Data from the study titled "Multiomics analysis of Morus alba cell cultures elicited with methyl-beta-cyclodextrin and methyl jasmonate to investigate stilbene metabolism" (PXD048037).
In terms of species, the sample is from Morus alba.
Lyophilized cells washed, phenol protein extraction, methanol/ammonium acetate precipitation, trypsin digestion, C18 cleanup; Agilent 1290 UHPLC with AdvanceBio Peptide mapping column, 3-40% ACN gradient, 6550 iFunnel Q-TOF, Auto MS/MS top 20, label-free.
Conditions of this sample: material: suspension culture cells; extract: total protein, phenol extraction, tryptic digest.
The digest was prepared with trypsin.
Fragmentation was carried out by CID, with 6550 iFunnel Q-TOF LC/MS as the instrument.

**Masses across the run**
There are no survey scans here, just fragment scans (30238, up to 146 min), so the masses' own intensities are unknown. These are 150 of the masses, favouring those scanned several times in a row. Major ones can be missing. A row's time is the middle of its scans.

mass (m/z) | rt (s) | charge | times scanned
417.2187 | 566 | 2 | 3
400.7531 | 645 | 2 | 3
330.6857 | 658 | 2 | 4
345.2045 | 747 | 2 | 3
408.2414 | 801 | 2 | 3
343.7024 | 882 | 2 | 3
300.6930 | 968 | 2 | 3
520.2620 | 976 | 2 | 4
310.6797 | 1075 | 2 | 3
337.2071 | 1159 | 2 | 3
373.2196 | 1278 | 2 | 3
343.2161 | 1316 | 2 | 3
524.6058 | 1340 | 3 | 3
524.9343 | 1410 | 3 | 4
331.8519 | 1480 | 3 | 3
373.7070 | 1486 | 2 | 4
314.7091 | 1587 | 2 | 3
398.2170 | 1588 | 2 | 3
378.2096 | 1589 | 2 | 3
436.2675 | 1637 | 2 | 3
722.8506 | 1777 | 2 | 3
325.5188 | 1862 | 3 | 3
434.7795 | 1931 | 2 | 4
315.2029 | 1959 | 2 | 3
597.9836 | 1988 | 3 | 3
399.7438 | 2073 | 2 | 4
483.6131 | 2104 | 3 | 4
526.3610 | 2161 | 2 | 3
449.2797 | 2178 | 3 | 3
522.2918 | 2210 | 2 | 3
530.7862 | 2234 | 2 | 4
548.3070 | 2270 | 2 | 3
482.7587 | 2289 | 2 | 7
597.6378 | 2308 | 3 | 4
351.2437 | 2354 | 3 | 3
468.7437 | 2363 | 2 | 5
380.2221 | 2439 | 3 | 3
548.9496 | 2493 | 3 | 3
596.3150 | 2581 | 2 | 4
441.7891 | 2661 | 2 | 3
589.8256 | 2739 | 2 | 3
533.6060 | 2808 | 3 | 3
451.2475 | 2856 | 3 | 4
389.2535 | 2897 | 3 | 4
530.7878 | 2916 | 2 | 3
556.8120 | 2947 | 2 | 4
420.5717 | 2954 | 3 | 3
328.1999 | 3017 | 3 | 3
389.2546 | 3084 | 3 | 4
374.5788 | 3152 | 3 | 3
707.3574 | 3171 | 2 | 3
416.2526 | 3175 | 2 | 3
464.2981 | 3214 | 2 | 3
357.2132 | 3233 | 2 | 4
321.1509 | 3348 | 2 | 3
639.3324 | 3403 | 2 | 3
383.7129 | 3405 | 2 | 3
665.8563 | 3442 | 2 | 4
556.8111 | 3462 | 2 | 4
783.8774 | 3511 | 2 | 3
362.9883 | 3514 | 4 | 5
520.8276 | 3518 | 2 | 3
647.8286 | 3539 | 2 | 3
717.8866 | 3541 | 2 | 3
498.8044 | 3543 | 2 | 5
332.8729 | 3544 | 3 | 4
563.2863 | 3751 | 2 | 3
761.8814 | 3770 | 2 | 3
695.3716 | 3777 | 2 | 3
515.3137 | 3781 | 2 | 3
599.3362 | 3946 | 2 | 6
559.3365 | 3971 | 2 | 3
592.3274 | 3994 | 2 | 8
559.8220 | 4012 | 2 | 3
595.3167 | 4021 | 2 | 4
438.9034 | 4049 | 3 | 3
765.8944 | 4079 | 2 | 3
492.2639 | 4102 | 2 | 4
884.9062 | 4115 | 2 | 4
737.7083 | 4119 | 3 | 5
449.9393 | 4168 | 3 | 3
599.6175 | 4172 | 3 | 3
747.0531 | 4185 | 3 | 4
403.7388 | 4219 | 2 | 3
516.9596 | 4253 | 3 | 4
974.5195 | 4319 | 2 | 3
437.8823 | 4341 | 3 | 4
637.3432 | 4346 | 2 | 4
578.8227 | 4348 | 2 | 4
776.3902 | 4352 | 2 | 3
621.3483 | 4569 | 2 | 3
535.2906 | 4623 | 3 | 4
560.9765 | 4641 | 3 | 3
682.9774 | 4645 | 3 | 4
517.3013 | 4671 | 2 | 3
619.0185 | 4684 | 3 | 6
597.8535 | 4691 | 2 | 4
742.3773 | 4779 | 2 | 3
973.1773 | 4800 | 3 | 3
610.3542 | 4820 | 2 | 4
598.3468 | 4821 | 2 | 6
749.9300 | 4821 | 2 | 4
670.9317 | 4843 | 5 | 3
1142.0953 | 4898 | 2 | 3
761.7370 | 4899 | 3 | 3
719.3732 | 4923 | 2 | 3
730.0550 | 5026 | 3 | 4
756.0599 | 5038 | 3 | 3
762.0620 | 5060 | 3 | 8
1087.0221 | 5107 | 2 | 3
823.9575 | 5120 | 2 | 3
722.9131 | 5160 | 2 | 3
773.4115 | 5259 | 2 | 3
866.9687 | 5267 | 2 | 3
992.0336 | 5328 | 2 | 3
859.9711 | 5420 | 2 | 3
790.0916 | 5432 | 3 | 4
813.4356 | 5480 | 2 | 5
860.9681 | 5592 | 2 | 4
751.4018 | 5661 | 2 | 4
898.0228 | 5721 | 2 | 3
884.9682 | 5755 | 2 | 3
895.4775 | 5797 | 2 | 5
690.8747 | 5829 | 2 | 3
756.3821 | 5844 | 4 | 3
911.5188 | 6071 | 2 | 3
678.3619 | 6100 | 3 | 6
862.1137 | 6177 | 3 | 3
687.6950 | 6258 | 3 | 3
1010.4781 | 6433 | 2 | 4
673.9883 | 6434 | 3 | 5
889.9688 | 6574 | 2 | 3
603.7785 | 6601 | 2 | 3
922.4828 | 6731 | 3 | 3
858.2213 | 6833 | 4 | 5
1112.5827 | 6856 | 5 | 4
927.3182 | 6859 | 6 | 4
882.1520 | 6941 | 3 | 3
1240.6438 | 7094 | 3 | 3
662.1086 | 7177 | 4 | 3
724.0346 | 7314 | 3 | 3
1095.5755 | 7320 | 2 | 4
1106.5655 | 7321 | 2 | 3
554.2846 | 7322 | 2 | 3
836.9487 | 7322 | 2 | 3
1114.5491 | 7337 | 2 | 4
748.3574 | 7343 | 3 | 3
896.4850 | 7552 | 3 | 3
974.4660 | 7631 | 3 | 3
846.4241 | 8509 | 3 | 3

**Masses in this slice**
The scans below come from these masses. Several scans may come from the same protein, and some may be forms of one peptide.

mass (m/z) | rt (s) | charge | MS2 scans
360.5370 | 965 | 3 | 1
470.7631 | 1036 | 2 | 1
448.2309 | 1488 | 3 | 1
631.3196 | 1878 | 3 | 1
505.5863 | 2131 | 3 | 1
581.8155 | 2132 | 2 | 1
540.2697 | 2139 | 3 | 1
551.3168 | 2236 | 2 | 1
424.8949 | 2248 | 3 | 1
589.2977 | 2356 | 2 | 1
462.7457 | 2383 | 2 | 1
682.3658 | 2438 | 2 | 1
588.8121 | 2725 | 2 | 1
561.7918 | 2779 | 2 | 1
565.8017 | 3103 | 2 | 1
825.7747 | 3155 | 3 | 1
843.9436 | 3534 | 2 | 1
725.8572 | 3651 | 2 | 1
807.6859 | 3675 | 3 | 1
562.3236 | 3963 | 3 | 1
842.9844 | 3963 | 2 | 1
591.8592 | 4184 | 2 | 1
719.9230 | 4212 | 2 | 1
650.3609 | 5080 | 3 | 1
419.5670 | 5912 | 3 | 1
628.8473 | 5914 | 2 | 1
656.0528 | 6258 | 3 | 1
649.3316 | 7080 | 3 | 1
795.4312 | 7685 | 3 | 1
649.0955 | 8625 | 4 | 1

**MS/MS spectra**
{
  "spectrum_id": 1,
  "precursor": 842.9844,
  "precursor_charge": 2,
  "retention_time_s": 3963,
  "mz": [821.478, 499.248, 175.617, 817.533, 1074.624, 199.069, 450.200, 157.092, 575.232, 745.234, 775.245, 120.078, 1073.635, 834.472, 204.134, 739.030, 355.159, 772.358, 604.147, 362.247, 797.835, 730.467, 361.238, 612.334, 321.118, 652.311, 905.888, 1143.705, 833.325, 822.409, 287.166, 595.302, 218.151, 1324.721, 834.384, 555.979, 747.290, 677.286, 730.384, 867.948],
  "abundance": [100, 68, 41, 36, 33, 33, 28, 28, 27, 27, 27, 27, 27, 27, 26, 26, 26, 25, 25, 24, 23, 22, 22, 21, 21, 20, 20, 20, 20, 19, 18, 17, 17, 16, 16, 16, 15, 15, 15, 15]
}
Peak assignments: no ion series assigned
Sequence: no confident match

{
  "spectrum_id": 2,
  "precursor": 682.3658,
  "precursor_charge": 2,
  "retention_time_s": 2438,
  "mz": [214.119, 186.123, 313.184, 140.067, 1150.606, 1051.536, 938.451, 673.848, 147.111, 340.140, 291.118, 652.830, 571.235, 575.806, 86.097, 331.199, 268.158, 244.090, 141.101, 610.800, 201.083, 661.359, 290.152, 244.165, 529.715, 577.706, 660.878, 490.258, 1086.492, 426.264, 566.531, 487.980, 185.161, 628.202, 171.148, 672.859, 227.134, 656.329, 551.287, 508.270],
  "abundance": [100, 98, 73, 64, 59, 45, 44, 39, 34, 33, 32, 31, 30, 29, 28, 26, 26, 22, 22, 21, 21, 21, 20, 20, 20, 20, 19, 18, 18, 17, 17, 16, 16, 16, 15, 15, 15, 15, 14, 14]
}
Peak assignments: 147.111 -> y1 +K, 244.165 -> y2 +P, 331.199 -> y3 +S, 551.287 -> y5 +YG, 938.451 -> y8 +ESK[Carbamyl], 1051.536 -> y9 +L, 1150.606 -> y10 +V, 575.806 -> y10^2, 214.119 -> b2 +NV, 313.184 -> b3 +V, 426.264 -> b4 +L, 508.270 -> b9-18^2, 186.123 -> a2, 673.848 -> p-17^2, 86.097 -> immonium L/I
Sequence: NVVLESK[Carbamyl]YGSPK [fairly high]
From: RuBisCO large subunit-binding protein subunit beta (L484_002945, W9QWD3, Morus notabilis)

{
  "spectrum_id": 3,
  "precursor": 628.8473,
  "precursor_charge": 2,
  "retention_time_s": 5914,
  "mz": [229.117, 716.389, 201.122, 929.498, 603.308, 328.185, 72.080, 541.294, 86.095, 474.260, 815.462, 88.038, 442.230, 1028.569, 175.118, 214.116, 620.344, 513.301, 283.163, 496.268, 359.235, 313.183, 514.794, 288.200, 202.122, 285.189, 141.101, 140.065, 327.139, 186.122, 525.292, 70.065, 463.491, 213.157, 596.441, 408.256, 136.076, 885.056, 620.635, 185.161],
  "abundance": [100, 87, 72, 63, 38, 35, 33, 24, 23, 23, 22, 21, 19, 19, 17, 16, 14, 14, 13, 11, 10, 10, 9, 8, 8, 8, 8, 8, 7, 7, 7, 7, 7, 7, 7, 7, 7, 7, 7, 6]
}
Peak assignments: 175.118 -> y1 +R, 288.200 -> y2 +I, 359.235 -> y3 +A, 474.260 -> y4 +D, 603.308 -> y5 +E, 716.389 -> y6 +L, 815.462 -> y7 +V, 929.498 -> y8 +N, 1028.569 -> y9 +V, 514.794 -> y9^2, 229.117 -> b2 +DL, 328.185 -> b3 +V, 442.230 -> b4 +N, 541.294 -> b5 +V, 88.038 -> a1, 201.122 -> a2, 513.301 -> a5, 186.122 -> internal VN-28, 213.157 -> internal LV, 214.116 -> internal VN, 313.183 -> internal VNV, 72.080 -> immonium V, 86.095 -> immonium L/I
Sequence: DLVNVLEDAIR [high]
From: a variant or close relative of RuBisCO large subunit-binding protein subunit beta (L484_002945, W9QWD3, Morus notabilis)

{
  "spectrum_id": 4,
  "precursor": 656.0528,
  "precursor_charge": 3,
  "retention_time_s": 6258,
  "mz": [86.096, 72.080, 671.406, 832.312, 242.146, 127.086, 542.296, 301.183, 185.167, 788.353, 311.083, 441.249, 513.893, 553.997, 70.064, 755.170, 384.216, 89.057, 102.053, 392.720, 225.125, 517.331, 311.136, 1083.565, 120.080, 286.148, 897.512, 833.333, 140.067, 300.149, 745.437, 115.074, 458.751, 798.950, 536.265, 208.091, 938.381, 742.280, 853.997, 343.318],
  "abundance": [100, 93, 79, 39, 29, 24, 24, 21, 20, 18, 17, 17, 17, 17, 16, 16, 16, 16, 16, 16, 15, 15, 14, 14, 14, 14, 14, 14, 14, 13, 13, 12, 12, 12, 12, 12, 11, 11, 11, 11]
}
Peak assignments: no ion series assigned
Sequence: none found

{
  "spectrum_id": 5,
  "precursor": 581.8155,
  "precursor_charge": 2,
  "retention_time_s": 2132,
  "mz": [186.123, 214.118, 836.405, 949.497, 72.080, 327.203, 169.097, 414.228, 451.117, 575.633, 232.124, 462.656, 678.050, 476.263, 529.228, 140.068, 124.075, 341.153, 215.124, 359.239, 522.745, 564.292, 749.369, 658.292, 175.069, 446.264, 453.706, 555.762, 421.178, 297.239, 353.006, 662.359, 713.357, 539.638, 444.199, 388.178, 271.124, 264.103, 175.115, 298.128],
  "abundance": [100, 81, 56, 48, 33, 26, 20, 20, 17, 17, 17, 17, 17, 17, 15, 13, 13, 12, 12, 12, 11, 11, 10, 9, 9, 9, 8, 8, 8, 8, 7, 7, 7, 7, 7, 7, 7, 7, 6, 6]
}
Peak assignments: 359.239 -> y3 +AIR, 446.264 -> y4 +S, 662.359 -> y6 +TD, 749.369 -> y7 +S, 836.405 -> y8 +S, 949.497 -> y9 +I, 214.118 -> b2 +NV, 327.203 -> b3 +I, 414.228 -> b4 +S, 186.123 -> a2, 175.069 -> internal SS, 72.080 -> immonium V
Sequence: NVISSTDSAIR [fairly high]
From: Uncharacterized protein (L484_002346, W9RR71, Morus notabilis)

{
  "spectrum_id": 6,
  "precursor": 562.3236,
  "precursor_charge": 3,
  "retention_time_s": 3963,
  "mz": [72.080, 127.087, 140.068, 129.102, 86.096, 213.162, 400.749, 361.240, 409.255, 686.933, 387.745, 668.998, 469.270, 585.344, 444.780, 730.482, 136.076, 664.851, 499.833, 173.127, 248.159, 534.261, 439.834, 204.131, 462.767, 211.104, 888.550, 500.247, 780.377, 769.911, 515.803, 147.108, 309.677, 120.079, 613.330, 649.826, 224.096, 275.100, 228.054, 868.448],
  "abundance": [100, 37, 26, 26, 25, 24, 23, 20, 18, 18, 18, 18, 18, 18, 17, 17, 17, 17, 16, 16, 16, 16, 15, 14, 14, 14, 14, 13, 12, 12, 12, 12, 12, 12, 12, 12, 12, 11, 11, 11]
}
Peak assignments: 248.159 -> y2 +TK, 361.240 -> y3 +L, 730.482 -> y6 +K[Carbamyl]VV, 409.255 -> y7^2 +S, 888.550 -> y8 +A, 444.780 -> y8^2, 868.448 -> b9, 613.330 -> b12^2 +SK[Carbamyl]V, 400.749 -> y7-17^2, 585.344 -> y11-17^2, 780.377 -> b8-17, 129.102 -> a2, 72.080 -> immonium V, 86.096 -> immonium L/I
Sequence: VGNEVLGQASK[Carbamyl]VVLTK [low]
From: RuBisCO large subunit-binding protein subunit beta (L484_002945, W9QWD3, Morus notabilis), if the peptide is right

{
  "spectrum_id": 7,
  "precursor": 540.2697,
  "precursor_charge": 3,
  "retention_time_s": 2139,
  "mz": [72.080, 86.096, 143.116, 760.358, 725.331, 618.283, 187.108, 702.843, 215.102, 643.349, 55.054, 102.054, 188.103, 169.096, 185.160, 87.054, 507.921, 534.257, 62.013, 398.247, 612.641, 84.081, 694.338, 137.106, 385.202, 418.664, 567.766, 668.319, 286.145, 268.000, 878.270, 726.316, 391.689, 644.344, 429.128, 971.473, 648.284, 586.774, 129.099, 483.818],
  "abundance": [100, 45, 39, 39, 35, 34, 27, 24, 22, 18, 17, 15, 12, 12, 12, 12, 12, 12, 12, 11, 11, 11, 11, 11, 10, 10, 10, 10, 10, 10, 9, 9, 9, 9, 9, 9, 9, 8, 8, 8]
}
Peak assignments: 648.284 -> y5, 702.843 -> y12^2, 760.358 -> y13^2 +D, 215.102 -> b2 +VD, 385.202 -> b4 +GI, 694.338 -> y12-17^2, 187.108 -> a2, 534.257 -> p-18^3, 72.080 -> immonium V, 84.081 -> immonium K-17, 86.096 -> immonium L/I, 87.054 -> immonium N, 102.054 -> immonium E
Sequence: VDGIKDTLENEEEK [fairly high]
From: a variant or close relative of RuBisCO large subunit-binding protein subunit beta (L484_002945, W9QWD3, Morus notabilis)

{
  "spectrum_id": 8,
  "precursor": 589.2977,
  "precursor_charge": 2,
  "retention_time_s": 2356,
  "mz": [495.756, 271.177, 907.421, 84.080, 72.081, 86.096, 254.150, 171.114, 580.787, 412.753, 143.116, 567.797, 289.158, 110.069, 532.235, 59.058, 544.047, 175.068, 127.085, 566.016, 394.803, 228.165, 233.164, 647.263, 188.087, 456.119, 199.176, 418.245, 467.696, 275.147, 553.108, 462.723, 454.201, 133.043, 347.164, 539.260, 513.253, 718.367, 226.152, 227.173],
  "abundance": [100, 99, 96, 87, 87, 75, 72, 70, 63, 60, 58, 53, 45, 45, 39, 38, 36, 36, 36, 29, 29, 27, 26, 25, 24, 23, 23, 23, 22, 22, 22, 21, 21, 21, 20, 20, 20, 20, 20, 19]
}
Peak assignments: 289.158 -> y2 +NR, 532.235 -> y4 +DQ, 647.263 -> y5 +D, 907.421 -> y7 +FL, 271.177 -> b2 +VK[Carbamyl], 418.245 -> b3 +F, 254.150 -> b2-17, 580.787 -> p-17^2, 72.081 -> immonium V, 86.096 -> immonium L/I
Sequence: VK[Carbamyl]FLDDQNR [fairly high]
From: Nicotinamide mononucleotide adenylyltransferase 1 (L484_004025, W9RZ99, Morus notabilis)

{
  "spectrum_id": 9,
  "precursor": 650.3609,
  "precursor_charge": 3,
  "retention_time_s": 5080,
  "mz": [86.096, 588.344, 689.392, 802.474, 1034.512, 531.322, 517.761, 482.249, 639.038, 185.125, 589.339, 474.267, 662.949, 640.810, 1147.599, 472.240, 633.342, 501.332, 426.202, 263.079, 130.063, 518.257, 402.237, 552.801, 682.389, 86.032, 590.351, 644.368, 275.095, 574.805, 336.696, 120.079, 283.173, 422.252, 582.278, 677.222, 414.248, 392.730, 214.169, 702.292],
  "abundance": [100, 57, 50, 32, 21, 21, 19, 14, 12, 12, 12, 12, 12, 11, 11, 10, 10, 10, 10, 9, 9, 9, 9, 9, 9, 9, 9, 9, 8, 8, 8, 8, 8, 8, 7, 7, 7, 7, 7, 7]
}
Peak assignments: 531.322 -> y5, 588.344 -> y6 +G, 689.392 -> y7 +T, 802.474 -> y8 +L, 1034.512 -> b9, 517.761 -> b9^2, 1147.599 -> b10 +I, 392.730 -> y8-18^2, 86.096 -> immonium L/I
Sequence: KSQYLDDIAILTGGTVVR [fairly high]
From: RuBisCO large subunit-binding protein subunit beta (L484_002945, W9QWD3, Morus notabilis)

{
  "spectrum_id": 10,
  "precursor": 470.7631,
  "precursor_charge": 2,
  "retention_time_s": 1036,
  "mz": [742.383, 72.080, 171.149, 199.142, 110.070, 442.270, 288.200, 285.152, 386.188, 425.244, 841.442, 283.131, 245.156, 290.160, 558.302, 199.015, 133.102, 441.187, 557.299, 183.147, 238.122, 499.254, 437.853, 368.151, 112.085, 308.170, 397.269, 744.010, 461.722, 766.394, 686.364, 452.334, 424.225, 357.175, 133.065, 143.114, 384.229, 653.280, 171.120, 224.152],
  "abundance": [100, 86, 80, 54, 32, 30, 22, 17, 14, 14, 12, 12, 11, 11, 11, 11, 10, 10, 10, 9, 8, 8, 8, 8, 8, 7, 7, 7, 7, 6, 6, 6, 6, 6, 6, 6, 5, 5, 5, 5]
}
Peak assignments: 442.270 -> y4, 557.299 -> y5 +D, 742.383 -> y7 +GQ, 841.442 -> y8 +V, 199.142 -> b2 +VV, 384.229 -> b4 +GQ, 499.254 -> b5 +D, 766.394 -> b8 +PAV, 425.244 -> y4-17, 171.149 -> a2, 285.152 -> internal VGQ, 72.080 -> immonium V, 112.085 -> immonium R-17
Sequence: VVGQDPAVR [fairly high]
From: Chaperone protein (L484_020994, W9R4N2, Morus notabilis)

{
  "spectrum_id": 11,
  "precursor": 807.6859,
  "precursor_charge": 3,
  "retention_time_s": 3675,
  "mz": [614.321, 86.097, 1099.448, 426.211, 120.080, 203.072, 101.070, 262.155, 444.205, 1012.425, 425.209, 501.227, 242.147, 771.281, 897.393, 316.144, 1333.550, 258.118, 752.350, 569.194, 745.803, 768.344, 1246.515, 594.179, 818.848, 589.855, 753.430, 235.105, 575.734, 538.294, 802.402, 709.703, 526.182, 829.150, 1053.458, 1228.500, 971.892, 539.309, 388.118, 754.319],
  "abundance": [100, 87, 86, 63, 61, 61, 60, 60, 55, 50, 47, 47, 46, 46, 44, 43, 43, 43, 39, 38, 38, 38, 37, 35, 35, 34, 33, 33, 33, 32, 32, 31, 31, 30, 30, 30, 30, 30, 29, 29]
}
Peak assignments: 262.155 -> y2 +SR, 425.209 -> y3 +Y, 538.294 -> y4 +L, 768.344 -> y6 +DD, 897.393 -> y7 +E, 1012.425 -> y8 +D, 1099.448 -> y9 +S, 1246.515 -> y10 +F, 1333.550 -> y11 +S, 754.319 -> y13^2 +SS, 1053.458 -> y19^2, 444.205 -> b4, 501.227 -> b5 +G, 614.321 -> b6 +L, 1228.500 -> y10-18, 745.803 -> y13-17^2, 235.105 -> internal SF, 242.147 -> internal LQ, 86.097 -> immonium L/I, 101.070 -> immonium Q, 120.080 -> immonium F
Sequence: SDLQGLGDQSSSFSDEDDLYSR [high]
From: 26S protease regulatory subunit 6B-like protein (L484_018812, W9R6T4, Morus notabilis)

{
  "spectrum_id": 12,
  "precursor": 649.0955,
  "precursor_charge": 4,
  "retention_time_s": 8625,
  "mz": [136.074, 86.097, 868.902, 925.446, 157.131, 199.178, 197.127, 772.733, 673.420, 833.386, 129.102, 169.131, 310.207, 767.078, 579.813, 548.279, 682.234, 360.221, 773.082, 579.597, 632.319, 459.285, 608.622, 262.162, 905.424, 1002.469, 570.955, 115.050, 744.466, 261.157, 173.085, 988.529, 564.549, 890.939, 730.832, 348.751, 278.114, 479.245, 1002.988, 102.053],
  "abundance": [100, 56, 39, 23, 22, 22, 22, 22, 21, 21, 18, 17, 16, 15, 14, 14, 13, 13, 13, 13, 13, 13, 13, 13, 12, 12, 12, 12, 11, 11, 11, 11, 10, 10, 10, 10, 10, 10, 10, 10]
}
Peak assignments: 261.157 -> y2 +NK, 360.221 -> y3 +V, 459.285 -> y4 +V, 673.420 -> y6 +TL, 744.466 -> y7 +A, 890.939 -> y16^2, 579.813 -> y21^4, 115.050 -> b2 +GG, 278.114 -> b3 +Y, 129.102 -> y1-18, 86.097 -> immonium L/I, 102.053 -> immonium E, 136.074 -> immonium Y
Sequence: GGYPVLIIAEDIEQEALATLVVNK, carrying a potassium ion in place of a proton (+37.956 Da) at an undetermined site [low]
From: RuBisCO large subunit-binding protein subunit beta (L484_002945, W9QWD3, Morus notabilis), if the peptide is right

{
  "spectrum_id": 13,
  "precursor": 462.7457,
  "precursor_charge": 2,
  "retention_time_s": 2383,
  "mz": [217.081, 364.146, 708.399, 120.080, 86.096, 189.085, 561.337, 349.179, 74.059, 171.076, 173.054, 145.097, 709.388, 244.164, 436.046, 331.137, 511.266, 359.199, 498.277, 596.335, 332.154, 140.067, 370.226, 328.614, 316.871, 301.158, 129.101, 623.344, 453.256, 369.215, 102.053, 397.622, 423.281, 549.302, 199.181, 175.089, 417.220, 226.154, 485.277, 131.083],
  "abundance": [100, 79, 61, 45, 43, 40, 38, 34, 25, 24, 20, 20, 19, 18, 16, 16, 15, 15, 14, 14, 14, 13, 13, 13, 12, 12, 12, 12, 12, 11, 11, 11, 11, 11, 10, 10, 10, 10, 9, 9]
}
Peak assignments: 349.179 -> y3 +SSR, 561.337 -> y5 +VL, 708.399 -> y6 +F, 217.081 -> b2 +TD, 364.146 -> b3 +F, 332.154 -> y3-17, 74.059 -> a1, 189.085 -> a2, 86.096 -> immonium L/I, 120.080 -> immonium F
Sequence: TDFVLSSR [medium]
From: Expansin-like A1 (L484_014354, W9RTP1, Morus notabilis), if the peptide is right

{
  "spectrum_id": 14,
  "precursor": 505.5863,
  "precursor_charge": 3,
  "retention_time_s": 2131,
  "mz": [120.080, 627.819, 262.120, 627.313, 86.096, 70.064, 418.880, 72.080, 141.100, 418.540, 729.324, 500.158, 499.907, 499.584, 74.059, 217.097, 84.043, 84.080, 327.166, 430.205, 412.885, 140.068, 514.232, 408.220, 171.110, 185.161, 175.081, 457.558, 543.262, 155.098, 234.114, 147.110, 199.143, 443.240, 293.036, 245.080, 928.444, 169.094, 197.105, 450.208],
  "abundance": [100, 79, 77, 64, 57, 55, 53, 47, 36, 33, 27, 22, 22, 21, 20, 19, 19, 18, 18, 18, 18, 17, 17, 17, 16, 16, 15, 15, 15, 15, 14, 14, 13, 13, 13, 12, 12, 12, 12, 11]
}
Peak assignments: 514.232 -> y4, 729.324 -> y7 +ASG, 543.262 -> y11^2, 627.313 -> y13^2 +PA, 418.540 -> y13^3, 262.120 -> b2 +FN, 430.205 -> b4 +PA, 499.584 -> p-18^3, 499.907 -> p-17^3, 141.100 -> internal PA-28, 169.094 -> internal PA, 199.143 -> internal VV, 327.166 -> internal PAGT, 70.064 -> immonium P, 72.080 -> immonium V, 74.059 -> immonium T, 120.080 -> immonium F, 627.819 -> y13^2+i
Sequence: FNPAGTVVASGSHDR [fairly high]
From: U5 small nuclear ribonucleoprotein 40 kDa protein (L484_000197, W9SFC3, Morus notabilis)

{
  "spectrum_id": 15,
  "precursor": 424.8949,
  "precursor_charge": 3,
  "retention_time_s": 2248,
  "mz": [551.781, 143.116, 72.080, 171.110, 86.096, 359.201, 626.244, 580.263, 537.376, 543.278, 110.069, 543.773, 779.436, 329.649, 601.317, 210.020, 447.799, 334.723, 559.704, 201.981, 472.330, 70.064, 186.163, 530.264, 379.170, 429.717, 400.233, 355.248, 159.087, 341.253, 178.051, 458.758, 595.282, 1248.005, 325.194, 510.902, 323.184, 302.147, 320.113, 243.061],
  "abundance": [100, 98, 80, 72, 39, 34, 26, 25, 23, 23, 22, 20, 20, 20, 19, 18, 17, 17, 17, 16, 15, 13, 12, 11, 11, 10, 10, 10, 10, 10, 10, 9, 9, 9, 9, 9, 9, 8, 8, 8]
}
Peak assignments: 779.436 -> y7, 458.758 -> y8^2 +H, 551.781 -> y10^2 +AN[Deamidated], 601.317 -> y11^2 +V, 171.110 -> b2 +AV, 595.282 -> b6, 543.278 -> y10-17^2, 143.116 -> a2, 72.080 -> immonium V, 86.096 -> immonium L/I, 110.069 -> immonium H
Sequence: AVAN[Deamidated]HTTAAFIR [low]
From: 26S protease regulatory subunit 6B-like protein (L484_018812, W9R6T4, Morus notabilis), if the peptide is right

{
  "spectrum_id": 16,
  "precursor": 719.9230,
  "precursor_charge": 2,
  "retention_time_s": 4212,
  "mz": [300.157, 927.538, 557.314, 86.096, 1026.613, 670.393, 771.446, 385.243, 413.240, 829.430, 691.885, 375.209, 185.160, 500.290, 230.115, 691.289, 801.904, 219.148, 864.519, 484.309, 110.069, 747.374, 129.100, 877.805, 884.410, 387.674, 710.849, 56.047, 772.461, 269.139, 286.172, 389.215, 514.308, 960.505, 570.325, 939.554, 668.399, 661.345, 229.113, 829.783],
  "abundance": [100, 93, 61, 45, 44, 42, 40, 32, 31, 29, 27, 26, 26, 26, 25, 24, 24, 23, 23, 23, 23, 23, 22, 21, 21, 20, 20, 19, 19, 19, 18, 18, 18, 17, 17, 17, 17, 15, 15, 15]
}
Peak assignments: 500.290 -> y4, 557.314 -> y5 +G, 670.393 -> y6 +L, 771.446 -> y7 +T, 927.538 -> y9 +GV, 1026.613 -> y10 +V, 300.157 -> b3 +LAD, 413.240 -> b4 +L, 668.399 -> b7 +VGV, 939.554 -> b10 +TLG, 864.519 -> b9-18, 385.243 -> a4, 86.096 -> immonium L/I
Sequence: LADLVGVTLGPK[Carbamyl]GR [fairly high]
From: RuBisCO large subunit-binding protein subunit beta (L484_002945, W9QWD3, Morus notabilis)

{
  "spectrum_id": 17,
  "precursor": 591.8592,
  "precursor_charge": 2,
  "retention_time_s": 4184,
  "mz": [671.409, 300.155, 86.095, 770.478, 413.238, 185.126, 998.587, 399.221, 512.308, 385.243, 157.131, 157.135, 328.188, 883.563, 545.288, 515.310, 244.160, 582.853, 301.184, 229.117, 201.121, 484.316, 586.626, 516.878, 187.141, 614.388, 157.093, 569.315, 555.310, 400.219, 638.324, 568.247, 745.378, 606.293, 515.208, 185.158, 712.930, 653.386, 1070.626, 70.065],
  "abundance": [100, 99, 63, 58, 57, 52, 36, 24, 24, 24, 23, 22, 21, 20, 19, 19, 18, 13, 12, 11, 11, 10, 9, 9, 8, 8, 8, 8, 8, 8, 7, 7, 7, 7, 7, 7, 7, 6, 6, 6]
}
Relative to scan 16, this peptide measures about 256.13 Da lighter. Shared peaks include that scan's b3 and b4. Shifted by that mass: scan 16's y5 to 301.184 (y3 here), y9 to 671.409 (y7 here), y10 to 770.478 (y8 here).
Peak assignments: 301.184 -> y3 +GPK, 614.388 -> y6 +VTL, 671.409 -> y7 +G, 770.478 -> y8 +V, 883.563 -> y9 +L, 998.587 -> y10 +D, 185.126 -> b2 +LA, 300.155 -> b3 +D, 413.238 -> b4 +L, 512.308 -> b5 +V, 157.135 -> a2, 385.243 -> a4, 484.316 -> a5, 582.853 -> p-18^2, 201.121 -> internal VT, 229.117 -> internal DL, 328.188 -> internal DLV, 399.221 -> internal ADLV, 70.065 -> immonium P, 86.095 -> immonium L/I
Sequence: LADLVGVTLGPK [high]
From: RuBisCO large subunit-binding protein subunit beta (L484_002945, W9QWD3, Morus notabilis)

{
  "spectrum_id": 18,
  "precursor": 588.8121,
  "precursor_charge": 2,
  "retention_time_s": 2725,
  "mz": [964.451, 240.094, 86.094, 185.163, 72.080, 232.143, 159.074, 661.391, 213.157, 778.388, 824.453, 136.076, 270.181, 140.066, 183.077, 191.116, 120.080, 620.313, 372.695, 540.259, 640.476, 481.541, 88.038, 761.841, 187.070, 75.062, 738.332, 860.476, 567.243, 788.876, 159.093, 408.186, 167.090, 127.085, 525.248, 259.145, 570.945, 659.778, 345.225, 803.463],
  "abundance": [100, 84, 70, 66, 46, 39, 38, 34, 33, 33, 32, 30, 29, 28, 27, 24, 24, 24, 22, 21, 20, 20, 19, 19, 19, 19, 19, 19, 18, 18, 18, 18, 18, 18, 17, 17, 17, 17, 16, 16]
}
Peak assignments: 232.143 -> y2 +GR, 345.225 -> y3 +L, 620.313 -> y6 +GSM, 778.388 -> y8 +SA, 964.451 -> y10 +GE, 213.157 -> b2 +VL, 270.181 -> b3 +G, 185.163 -> a2, 72.080 -> immonium V, 86.094 -> immonium L/I
Sequence: VLGESAGSMLGR [fairly high]
From: Chaperone protein (L484_020994, W9R4N2, Morus notabilis)

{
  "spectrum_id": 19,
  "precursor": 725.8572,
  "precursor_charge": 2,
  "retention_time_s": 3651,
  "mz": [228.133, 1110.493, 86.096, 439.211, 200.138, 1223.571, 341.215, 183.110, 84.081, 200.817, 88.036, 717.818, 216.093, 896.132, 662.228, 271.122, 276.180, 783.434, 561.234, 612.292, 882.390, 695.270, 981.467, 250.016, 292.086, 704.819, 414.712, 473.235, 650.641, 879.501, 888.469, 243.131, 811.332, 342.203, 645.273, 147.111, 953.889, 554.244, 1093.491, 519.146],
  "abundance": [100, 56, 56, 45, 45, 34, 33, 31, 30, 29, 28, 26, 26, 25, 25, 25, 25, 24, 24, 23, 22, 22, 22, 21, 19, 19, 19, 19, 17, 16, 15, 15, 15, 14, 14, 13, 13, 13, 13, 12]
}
Peak assignments: 147.111 -> y1 +K, 439.211 -> y3 +YE, 554.244 -> y4 +D, 811.332 -> y6 +EQ, 882.390 -> y7 +A, 981.467 -> y8 +V, 1110.493 -> y9 +E, 1223.571 -> y10 +I, 612.292 -> y10^2, 228.133 -> b2 +NL, 341.215 -> b3 +I, 200.138 -> a2, 342.203 -> internal IEV, 84.081 -> immonium K-17, 86.096 -> immonium L/I
Sequence: NLIEVAEQDYEK [high]
From: a variant or close relative of RuBisCO large subunit-binding protein subunit beta (L484_002945, W9QWD3, Morus notabilis)

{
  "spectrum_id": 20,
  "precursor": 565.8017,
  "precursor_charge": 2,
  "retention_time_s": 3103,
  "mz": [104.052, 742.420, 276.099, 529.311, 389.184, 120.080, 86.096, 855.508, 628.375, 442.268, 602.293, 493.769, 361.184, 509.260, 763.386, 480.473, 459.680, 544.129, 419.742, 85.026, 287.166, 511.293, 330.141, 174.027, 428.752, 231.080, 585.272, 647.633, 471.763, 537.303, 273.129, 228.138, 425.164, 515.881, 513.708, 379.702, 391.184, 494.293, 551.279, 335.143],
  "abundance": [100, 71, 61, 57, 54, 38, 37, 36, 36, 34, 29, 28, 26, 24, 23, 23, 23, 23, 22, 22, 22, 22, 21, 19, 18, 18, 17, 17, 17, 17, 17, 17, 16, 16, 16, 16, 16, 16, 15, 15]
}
Peak assignments: 442.268 -> y4, 529.311 -> y5 +S, 628.375 -> y6 +V, 742.420 -> y7 +N, 855.508 -> y8 +I, 493.769 -> y9^2 +M, 276.099 -> b3 +SGM, 389.184 -> b4 +I, 602.293 -> b6 +NV, 511.293 -> y5-18, 419.742 -> y8-17^2, 585.272 -> b6-17, 86.096 -> immonium L/I, 104.052 -> immonium M
Sequence: SGMINVSPIGR [high]
From: (+)-neomenthol dehydrogenase (L484_012145, W9RHT5, Morus notabilis)

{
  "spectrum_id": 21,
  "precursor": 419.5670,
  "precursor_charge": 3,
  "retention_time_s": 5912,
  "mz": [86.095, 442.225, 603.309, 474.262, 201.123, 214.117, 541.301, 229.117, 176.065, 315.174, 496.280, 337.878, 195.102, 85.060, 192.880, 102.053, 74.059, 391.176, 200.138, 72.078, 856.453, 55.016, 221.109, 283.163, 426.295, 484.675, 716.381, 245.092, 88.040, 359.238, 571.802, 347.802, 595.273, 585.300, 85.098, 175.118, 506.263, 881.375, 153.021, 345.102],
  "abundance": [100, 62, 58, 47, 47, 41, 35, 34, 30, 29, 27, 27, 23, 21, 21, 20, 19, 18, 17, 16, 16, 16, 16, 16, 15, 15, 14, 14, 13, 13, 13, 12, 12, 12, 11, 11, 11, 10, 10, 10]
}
Same neutral mass as scan 3, in a different charge state and at about the same time. Recurring here: that scan's b2, b4, b5, y1, y3, y4, y5 and y6.
Peak assignments: 175.118 -> y1 +R, 359.238 -> y3 +AI, 474.262 -> y4 +D, 603.309 -> y5 +E, 716.381 -> y6 +L, 229.117 -> b2 +DL, 442.225 -> b4 +VN, 541.301 -> b5 +V, 585.300 -> y5-18, 88.040 -> a1, 201.123 -> a2, 214.117 -> internal VN, 72.078 -> immonium V, 86.095 -> immonium L/I, 102.053 -> immonium E
Sequence: DLVNVLEDAIR [high]
From: a variant or close relative of RuBisCO large subunit-binding protein subunit beta (L484_002945, W9QWD3, Morus notabilis)

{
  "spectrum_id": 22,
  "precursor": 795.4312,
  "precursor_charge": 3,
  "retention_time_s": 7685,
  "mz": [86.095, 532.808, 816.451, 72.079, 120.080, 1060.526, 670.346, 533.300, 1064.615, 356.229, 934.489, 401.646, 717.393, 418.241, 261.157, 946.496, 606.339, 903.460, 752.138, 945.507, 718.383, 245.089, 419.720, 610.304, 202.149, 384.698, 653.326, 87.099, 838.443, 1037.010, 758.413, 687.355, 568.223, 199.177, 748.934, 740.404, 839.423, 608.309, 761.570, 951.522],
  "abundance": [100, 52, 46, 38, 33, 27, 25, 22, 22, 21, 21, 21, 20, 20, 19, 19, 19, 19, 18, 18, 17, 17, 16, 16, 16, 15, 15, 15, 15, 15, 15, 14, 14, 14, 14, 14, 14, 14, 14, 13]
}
Peak assignments: 418.241 -> y4, 717.393 -> y7 +DAI, 816.451 -> y8 +V, 945.507 -> y9 +E, 1060.526 -> y10 +D, 356.229 -> b3 +[Carbamyl]-LAK, 670.346 -> b6 +ENA, 838.443 -> b8 +PA, 419.720 -> b8^2, 951.522 -> b9 +I, 1064.615 -> b10 +I, 532.808 -> b10^2, 606.339 -> b11^2 +F, 653.326 -> b6-17, 934.489 -> b9-17, 261.157 -> internal IF, 72.079 -> immonium V, 86.095 -> immonium L/I, 120.080 -> immonium F, 87.099 -> immonium L/I+i
Sequence: [Carbamyl]-LAKENAPAIIFIDEVDAIATAR [medium]; or LAK[Carbamyl]ENAPAIIFIDEVDAIATAR [very low]
From: 26S protease regulatory subunit 6B-like protein (L484_018812, W9R6T4, Morus notabilis)

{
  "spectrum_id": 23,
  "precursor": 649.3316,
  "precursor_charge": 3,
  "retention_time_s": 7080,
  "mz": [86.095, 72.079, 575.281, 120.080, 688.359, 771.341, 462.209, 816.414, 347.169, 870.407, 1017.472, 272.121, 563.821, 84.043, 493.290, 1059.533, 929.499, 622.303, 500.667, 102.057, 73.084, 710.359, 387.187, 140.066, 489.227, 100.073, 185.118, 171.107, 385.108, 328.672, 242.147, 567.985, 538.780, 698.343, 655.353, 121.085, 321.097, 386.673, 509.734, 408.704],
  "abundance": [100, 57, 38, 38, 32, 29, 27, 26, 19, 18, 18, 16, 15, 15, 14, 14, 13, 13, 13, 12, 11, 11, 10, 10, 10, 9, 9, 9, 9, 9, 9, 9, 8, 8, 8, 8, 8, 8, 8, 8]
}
Peak assignments: 347.169 -> y3 +DGR, 575.281 -> y5 +LD, 688.359 -> y6 +I, 816.414 -> y7 +Q, 408.704 -> y7^2, 929.499 -> y8 +L, 538.780 -> y9^2 +F, 771.341 -> b7, 870.407 -> b8 +V, 1017.472 -> b9 +F, 1059.533 -> y9-17, 710.359 -> y12-17^2, 242.147 -> internal LQ, 72.079 -> immonium V, 84.043 -> immonium Q-17, 86.095 -> immonium L/I, 120.080 -> immonium F, 73.084 -> immonium V+i, 121.085 -> immonium F+i
Sequence: AHSDVFNVFLQILDDGR [fairly high]
From: Chaperone protein (L484_020994, W9R4N2, Morus notabilis)

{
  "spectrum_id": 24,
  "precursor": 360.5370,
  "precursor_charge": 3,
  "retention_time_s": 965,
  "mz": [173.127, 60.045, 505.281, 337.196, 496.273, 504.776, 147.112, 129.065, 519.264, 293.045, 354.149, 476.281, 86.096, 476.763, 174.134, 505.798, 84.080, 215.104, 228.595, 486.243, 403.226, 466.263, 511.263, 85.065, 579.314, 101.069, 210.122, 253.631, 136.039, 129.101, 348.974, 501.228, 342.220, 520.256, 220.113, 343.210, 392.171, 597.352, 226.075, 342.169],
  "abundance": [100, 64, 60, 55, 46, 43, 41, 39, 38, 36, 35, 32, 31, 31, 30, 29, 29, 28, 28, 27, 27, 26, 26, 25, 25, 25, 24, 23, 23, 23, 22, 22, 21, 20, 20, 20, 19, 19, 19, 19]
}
Peak assignments: 147.112 -> y1 +K, 476.281 -> y8^2, 504.776 -> y9^2 +G, 129.065 -> b2 +AG, 129.101 -> y1-18, 579.314 -> y5-17, 496.273 -> y9-17^2, 101.069 -> a2, 84.080 -> immonium K-17, 86.096 -> immonium L/I
Sequence: AGNQIQHLAK [fairly high]
From: Uncharacterized protein (L484_002346, W9RR71, Morus notabilis)

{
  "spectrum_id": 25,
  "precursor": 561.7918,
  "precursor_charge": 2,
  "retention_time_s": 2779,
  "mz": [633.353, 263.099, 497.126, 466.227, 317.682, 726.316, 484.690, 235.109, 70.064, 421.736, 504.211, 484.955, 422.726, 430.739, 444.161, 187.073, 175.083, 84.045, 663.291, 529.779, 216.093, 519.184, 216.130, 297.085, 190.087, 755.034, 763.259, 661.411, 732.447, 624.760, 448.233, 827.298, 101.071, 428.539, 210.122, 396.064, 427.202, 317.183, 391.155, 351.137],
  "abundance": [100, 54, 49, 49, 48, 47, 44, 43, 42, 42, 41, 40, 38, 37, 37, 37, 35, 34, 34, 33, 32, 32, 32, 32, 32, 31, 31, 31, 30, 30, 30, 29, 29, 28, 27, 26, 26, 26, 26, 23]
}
Peak assignments: 430.739 -> y8^2, 263.099 -> b2 +DF, 391.155 -> b3 +Q, 421.736 -> y8-18^2, 101.071 -> immonium Q
Sequence: DFQVSAQSLK [fairly high]
From: Chaperone protein (L484_020994, W9R4N2, Morus notabilis)

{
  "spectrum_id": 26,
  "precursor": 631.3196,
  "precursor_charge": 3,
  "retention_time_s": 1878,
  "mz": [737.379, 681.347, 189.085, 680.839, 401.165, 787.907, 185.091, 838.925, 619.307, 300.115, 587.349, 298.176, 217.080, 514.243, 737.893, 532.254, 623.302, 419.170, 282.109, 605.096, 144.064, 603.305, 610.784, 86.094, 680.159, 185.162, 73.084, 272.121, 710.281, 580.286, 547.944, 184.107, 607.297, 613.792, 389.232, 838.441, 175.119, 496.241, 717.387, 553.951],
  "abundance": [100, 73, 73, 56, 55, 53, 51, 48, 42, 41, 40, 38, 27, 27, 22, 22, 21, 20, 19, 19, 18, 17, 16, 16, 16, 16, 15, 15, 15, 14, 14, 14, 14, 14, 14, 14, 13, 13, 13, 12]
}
Peak assignments: 175.119 -> y1 +R, 587.349 -> y5, 680.839 -> y13^2, 737.379 -> y14^2 +I, 787.907 -> y15^2 +T, 838.441 -> y16^2 +T, 217.080 -> b2 +DT, 419.170 -> b4 +TT, 532.254 -> b5 +I, 300.115 -> b3-18, 401.165 -> b4-18, 514.243 -> b5-18, 189.085 -> a2, 272.121 -> internal VGD, 86.094 -> immonium L/I, 681.347 -> y13^2+i
Sequence: DTTTIVGDGSTQEAVNKR [fairly high]
From: RuBisCO large subunit-binding protein subunit beta (L484_002945, W9QWD3, Morus notabilis)

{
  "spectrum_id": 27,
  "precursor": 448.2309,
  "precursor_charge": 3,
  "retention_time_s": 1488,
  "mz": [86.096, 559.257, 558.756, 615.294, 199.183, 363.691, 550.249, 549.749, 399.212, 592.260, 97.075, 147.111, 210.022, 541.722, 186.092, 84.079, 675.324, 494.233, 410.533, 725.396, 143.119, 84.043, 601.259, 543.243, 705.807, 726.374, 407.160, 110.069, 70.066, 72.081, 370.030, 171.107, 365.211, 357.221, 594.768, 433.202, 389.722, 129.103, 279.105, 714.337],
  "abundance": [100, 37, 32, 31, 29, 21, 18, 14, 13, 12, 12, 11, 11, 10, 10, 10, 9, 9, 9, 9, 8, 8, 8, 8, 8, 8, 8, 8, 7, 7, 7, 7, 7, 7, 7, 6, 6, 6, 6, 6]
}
Peak assignments: 147.111 -> y1 +K, 494.233 -> y8^2, 558.756 -> y9^2 +E, 615.294 -> y10^2 +L, 410.533 -> y10^3, 129.103 -> y1-18, 549.749 -> y9-18^2, 550.249 -> y9-17^2, 199.183 -> a2, 86.096 -> immonium L/I, 110.069 -> immonium H, 559.257 -> y9^2+i
Sequence: ILEGQQHNFEK [fairly high]
From: U5 small nuclear ribonucleoprotein 40 kDa protein (L484_000197, W9SFC3, Morus notabilis)

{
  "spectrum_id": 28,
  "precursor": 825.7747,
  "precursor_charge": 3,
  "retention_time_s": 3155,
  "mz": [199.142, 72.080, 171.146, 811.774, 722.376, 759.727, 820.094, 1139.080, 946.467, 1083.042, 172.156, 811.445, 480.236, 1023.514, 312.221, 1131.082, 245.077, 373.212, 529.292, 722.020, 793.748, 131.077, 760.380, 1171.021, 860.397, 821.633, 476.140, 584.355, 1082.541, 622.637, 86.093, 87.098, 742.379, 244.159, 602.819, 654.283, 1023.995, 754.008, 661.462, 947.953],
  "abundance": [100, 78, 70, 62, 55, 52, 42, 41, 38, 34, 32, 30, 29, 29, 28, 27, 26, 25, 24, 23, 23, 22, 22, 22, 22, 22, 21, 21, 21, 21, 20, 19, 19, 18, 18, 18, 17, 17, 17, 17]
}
Peak assignments: 946.467 -> y18^2, 1082.541 -> y20^2 +TK[Carbamyl], 1139.080 -> y21^2 +L, 759.727 -> y21^3, 199.142 -> b2 +VV, 722.376 -> b14^2, 1023.514 -> y19-17^2, 171.146 -> a2, 820.094 -> p-17^3, 72.080 -> immonium V, 1083.042 -> y20^2+i
Sequence: VVLTK[Carbamyl]DTTTIVGDGSTQEAVNKR [very low]
From: RuBisCO large subunit-binding protein subunit beta (L484_002945, W9QWD3, Morus notabilis), if the peptide is right

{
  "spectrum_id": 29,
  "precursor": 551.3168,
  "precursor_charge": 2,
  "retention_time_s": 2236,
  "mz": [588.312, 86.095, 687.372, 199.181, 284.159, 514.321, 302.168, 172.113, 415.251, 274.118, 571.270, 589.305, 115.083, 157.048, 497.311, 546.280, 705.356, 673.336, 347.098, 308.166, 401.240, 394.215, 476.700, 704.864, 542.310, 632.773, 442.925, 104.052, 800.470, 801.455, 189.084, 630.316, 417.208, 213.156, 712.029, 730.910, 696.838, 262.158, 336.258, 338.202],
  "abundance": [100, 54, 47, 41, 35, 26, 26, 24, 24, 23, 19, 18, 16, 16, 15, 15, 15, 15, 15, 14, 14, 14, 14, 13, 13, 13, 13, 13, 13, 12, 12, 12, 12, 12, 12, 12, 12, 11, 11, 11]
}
Peak assignments: 588.312 -> y6, 687.372 -> y7 +V, 800.470 -> y8 +I, 189.084 -> b2 +ST, 302.168 -> b3 +I, 415.251 -> b4 +I, 514.321 -> b5 +V, 571.270 -> y6-17, 284.159 -> b3-18, 542.310 -> p-18^2, 213.156 -> internal IV, 86.095 -> immonium L/I
Sequence: STIIVPAGSTR [fairly high]
From: Transcription factor Pur-alpha 1 (L484_016433, W9R7X0, Morus notabilis)

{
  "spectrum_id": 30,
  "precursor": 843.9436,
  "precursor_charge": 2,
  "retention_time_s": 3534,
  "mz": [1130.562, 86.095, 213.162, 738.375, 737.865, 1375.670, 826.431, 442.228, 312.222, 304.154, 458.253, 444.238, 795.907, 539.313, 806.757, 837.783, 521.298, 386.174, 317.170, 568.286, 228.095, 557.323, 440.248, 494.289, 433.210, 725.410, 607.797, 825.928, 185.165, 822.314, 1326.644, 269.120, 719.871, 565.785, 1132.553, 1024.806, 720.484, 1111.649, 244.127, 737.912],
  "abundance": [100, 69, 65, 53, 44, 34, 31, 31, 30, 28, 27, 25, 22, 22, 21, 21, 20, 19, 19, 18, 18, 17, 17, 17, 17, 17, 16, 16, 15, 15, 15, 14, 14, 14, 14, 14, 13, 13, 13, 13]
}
Peak assignments: 304.154 -> y2 +ER, 433.210 -> y3 +E, 1130.562 -> y10, 565.785 -> y10^2, 1375.670 -> y13 +GST, 737.865 -> y14^2 +V, 213.162 -> b2 +LV, 312.222 -> b3 +V, 557.323 -> b6 +GST, 725.410 -> b8 +PA, 607.797 -> y11-17^2, 539.313 -> b6-18, 185.165 -> a2, 244.127 -> internal VGS, 86.095 -> immonium L/I
Sequence: LVVGSTPASELTVEER [fairly high]
From: 14-3-3-like protein B (L484_002824, W9RQ92, Morus notabilis)

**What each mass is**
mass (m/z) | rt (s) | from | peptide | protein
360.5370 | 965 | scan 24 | AGNQIQHLAK | Uncharacterized protein (W9RR71)
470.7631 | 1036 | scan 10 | VVGQDPAVR | Chaperone protein (W9R4N2)
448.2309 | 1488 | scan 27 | ILEGQQHNFEK | U5 small nuclear ribonucleoprotein 40 kDa protein (W9SFC3)
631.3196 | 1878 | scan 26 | DTTTIVGDGSTQEAVNKR | RuBisCO large subunit-binding protein subunit beta (W9QWD3)
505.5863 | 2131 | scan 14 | FNPAGTVVASGSHDR | U5 small nuclear ribonucleoprotein 40 kDa protein (W9SFC3)
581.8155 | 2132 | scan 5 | NVISSTDSAIR | Uncharacterized protein (W9RR71)
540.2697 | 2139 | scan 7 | VDGIKDTLENEEEK | a variant or close relative of RuBisCO large subunit-binding protein subunit beta (W9QWD3)
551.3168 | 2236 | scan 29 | STIIVPAGSTR | Transcription factor Pur-alpha 1 (W9R7X0)
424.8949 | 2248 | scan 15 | AVAN[Deamidated]HTTAAFIR (only a guess) | 26S protease regulatory subunit 6B-like protein (W9R6T4), if the peptide is right
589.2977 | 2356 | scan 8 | VK[Carbamyl]FLDDQNR | Nicotinamide mononucleotide adenylyltransferase 1 (W9RZ99)
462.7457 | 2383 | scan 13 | TDFVLSSR (uncertain) | Expansin-like A1 (W9RTP1), if the peptide is right
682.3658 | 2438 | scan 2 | NVVLESK[Carbamyl]YGSPK | RuBisCO large subunit-binding protein subunit beta (W9QWD3)
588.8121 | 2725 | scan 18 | VLGESAGSMLGR | Chaperone protein (W9R4N2)
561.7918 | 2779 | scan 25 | DFQVSAQSLK | Chaperone protein (W9R4N2)
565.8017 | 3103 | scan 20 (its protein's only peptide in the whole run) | SGMINVSPIGR | (+)-neomenthol dehydrogenase (W9RHT5) (rests on one peptide)
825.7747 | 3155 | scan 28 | VVLTK[Carbamyl]DTTTIVGDGSTQEAVNKR (only a guess) | RuBisCO large subunit-binding protein subunit beta (W9QWD3), if the peptide is right
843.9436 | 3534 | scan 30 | LVVGSTPASELTVEER | 14-3-3-like protein B (W9RQ92)
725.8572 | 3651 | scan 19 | NLIEVAEQDYEK | a variant or close relative of RuBisCO large subunit-binding protein subunit beta (W9QWD3)
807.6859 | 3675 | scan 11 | SDLQGLGDQSSSFSDEDDLYSR | 26S protease regulatory subunit 6B-like protein (W9R6T4)
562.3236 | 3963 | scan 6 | VGNEVLGQASK[Carbamyl]VVLTK (only a guess) | RuBisCO large subunit-binding protein subunit beta (W9QWD3), if the peptide is right
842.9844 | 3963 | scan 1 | unlabelled | -
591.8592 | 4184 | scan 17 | LADLVGVTLGPK | RuBisCO large subunit-binding protein subunit beta (W9QWD3)
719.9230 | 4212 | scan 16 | LADLVGVTLGPK[Carbamyl]GR | RuBisCO large subunit-binding protein subunit beta (W9QWD3)
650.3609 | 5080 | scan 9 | KSQYLDDIAILTGGTVVR | RuBisCO large subunit-binding protein subunit beta (W9QWD3)
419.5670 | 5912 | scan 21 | DLVNVLEDAIR | a variant or close relative of RuBisCO large subunit-binding protein subunit beta (W9QWD3)
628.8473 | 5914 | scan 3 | DLVNVLEDAIR | a variant or close relative of RuBisCO large subunit-binding protein subunit beta (W9QWD3)
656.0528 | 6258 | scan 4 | unlabelled | -
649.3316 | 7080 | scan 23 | AHSDVFNVFLQILDDGR | Chaperone protein (W9R4N2)
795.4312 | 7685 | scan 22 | [Carbamyl]-LAKENAPAIIFIDEVDAIATAR (site uncertain) | 26S protease regulatory subunit 6B-like protein (W9R6T4)
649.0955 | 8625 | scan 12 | GGYPVLIIAEDIEQEALATLVVNK with a potassium ion in place of a proton (+37.956 Da); the site is not settled (only a guess) | RuBisCO large subunit-binding protein subunit beta (W9QWD3), if the peptide is right

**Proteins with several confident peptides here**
- Scans 2, 3, 7, 9, 16, 17, 19, 21 and 26: 8 peptides of RuBisCO large subunit-binding protein subunit beta (L484_002945, W9QWD3, Morus notabilis) or of its close relatives. Scans 6, 12 and 28 may belong here too.
- Scans 5 and 24: 2 peptides of Uncharacterized protein (L484_002346, W9RR71, Morus notabilis). These scans cover residues 43-53 and 158-167 of its 226 residues.
- Scans 10, 18, 23 and 25: 4 peptides of Chaperone protein (L484_020994, W9R4N2, Morus notabilis). These scans cover residues 157-168, 211-220, 637-645 and 749-765 of its 959 residues.
- Scans 11 and 22: 2 peptides of 26S protease regulatory subunit 6B-like protein (L484_018812, W9R6T4, Morus notabilis). These scans cover residues 24-45 and 255-276 of its 397 residues. Scan 15 may belong here too.
- Scans 14 and 27: 2 peptides of U5 small nuclear ribonucleoprotein 40 kDa protein (L484_000197, W9SFC3, Morus notabilis). These scans cover residues 63-77 and 265-275 of its 345 residues.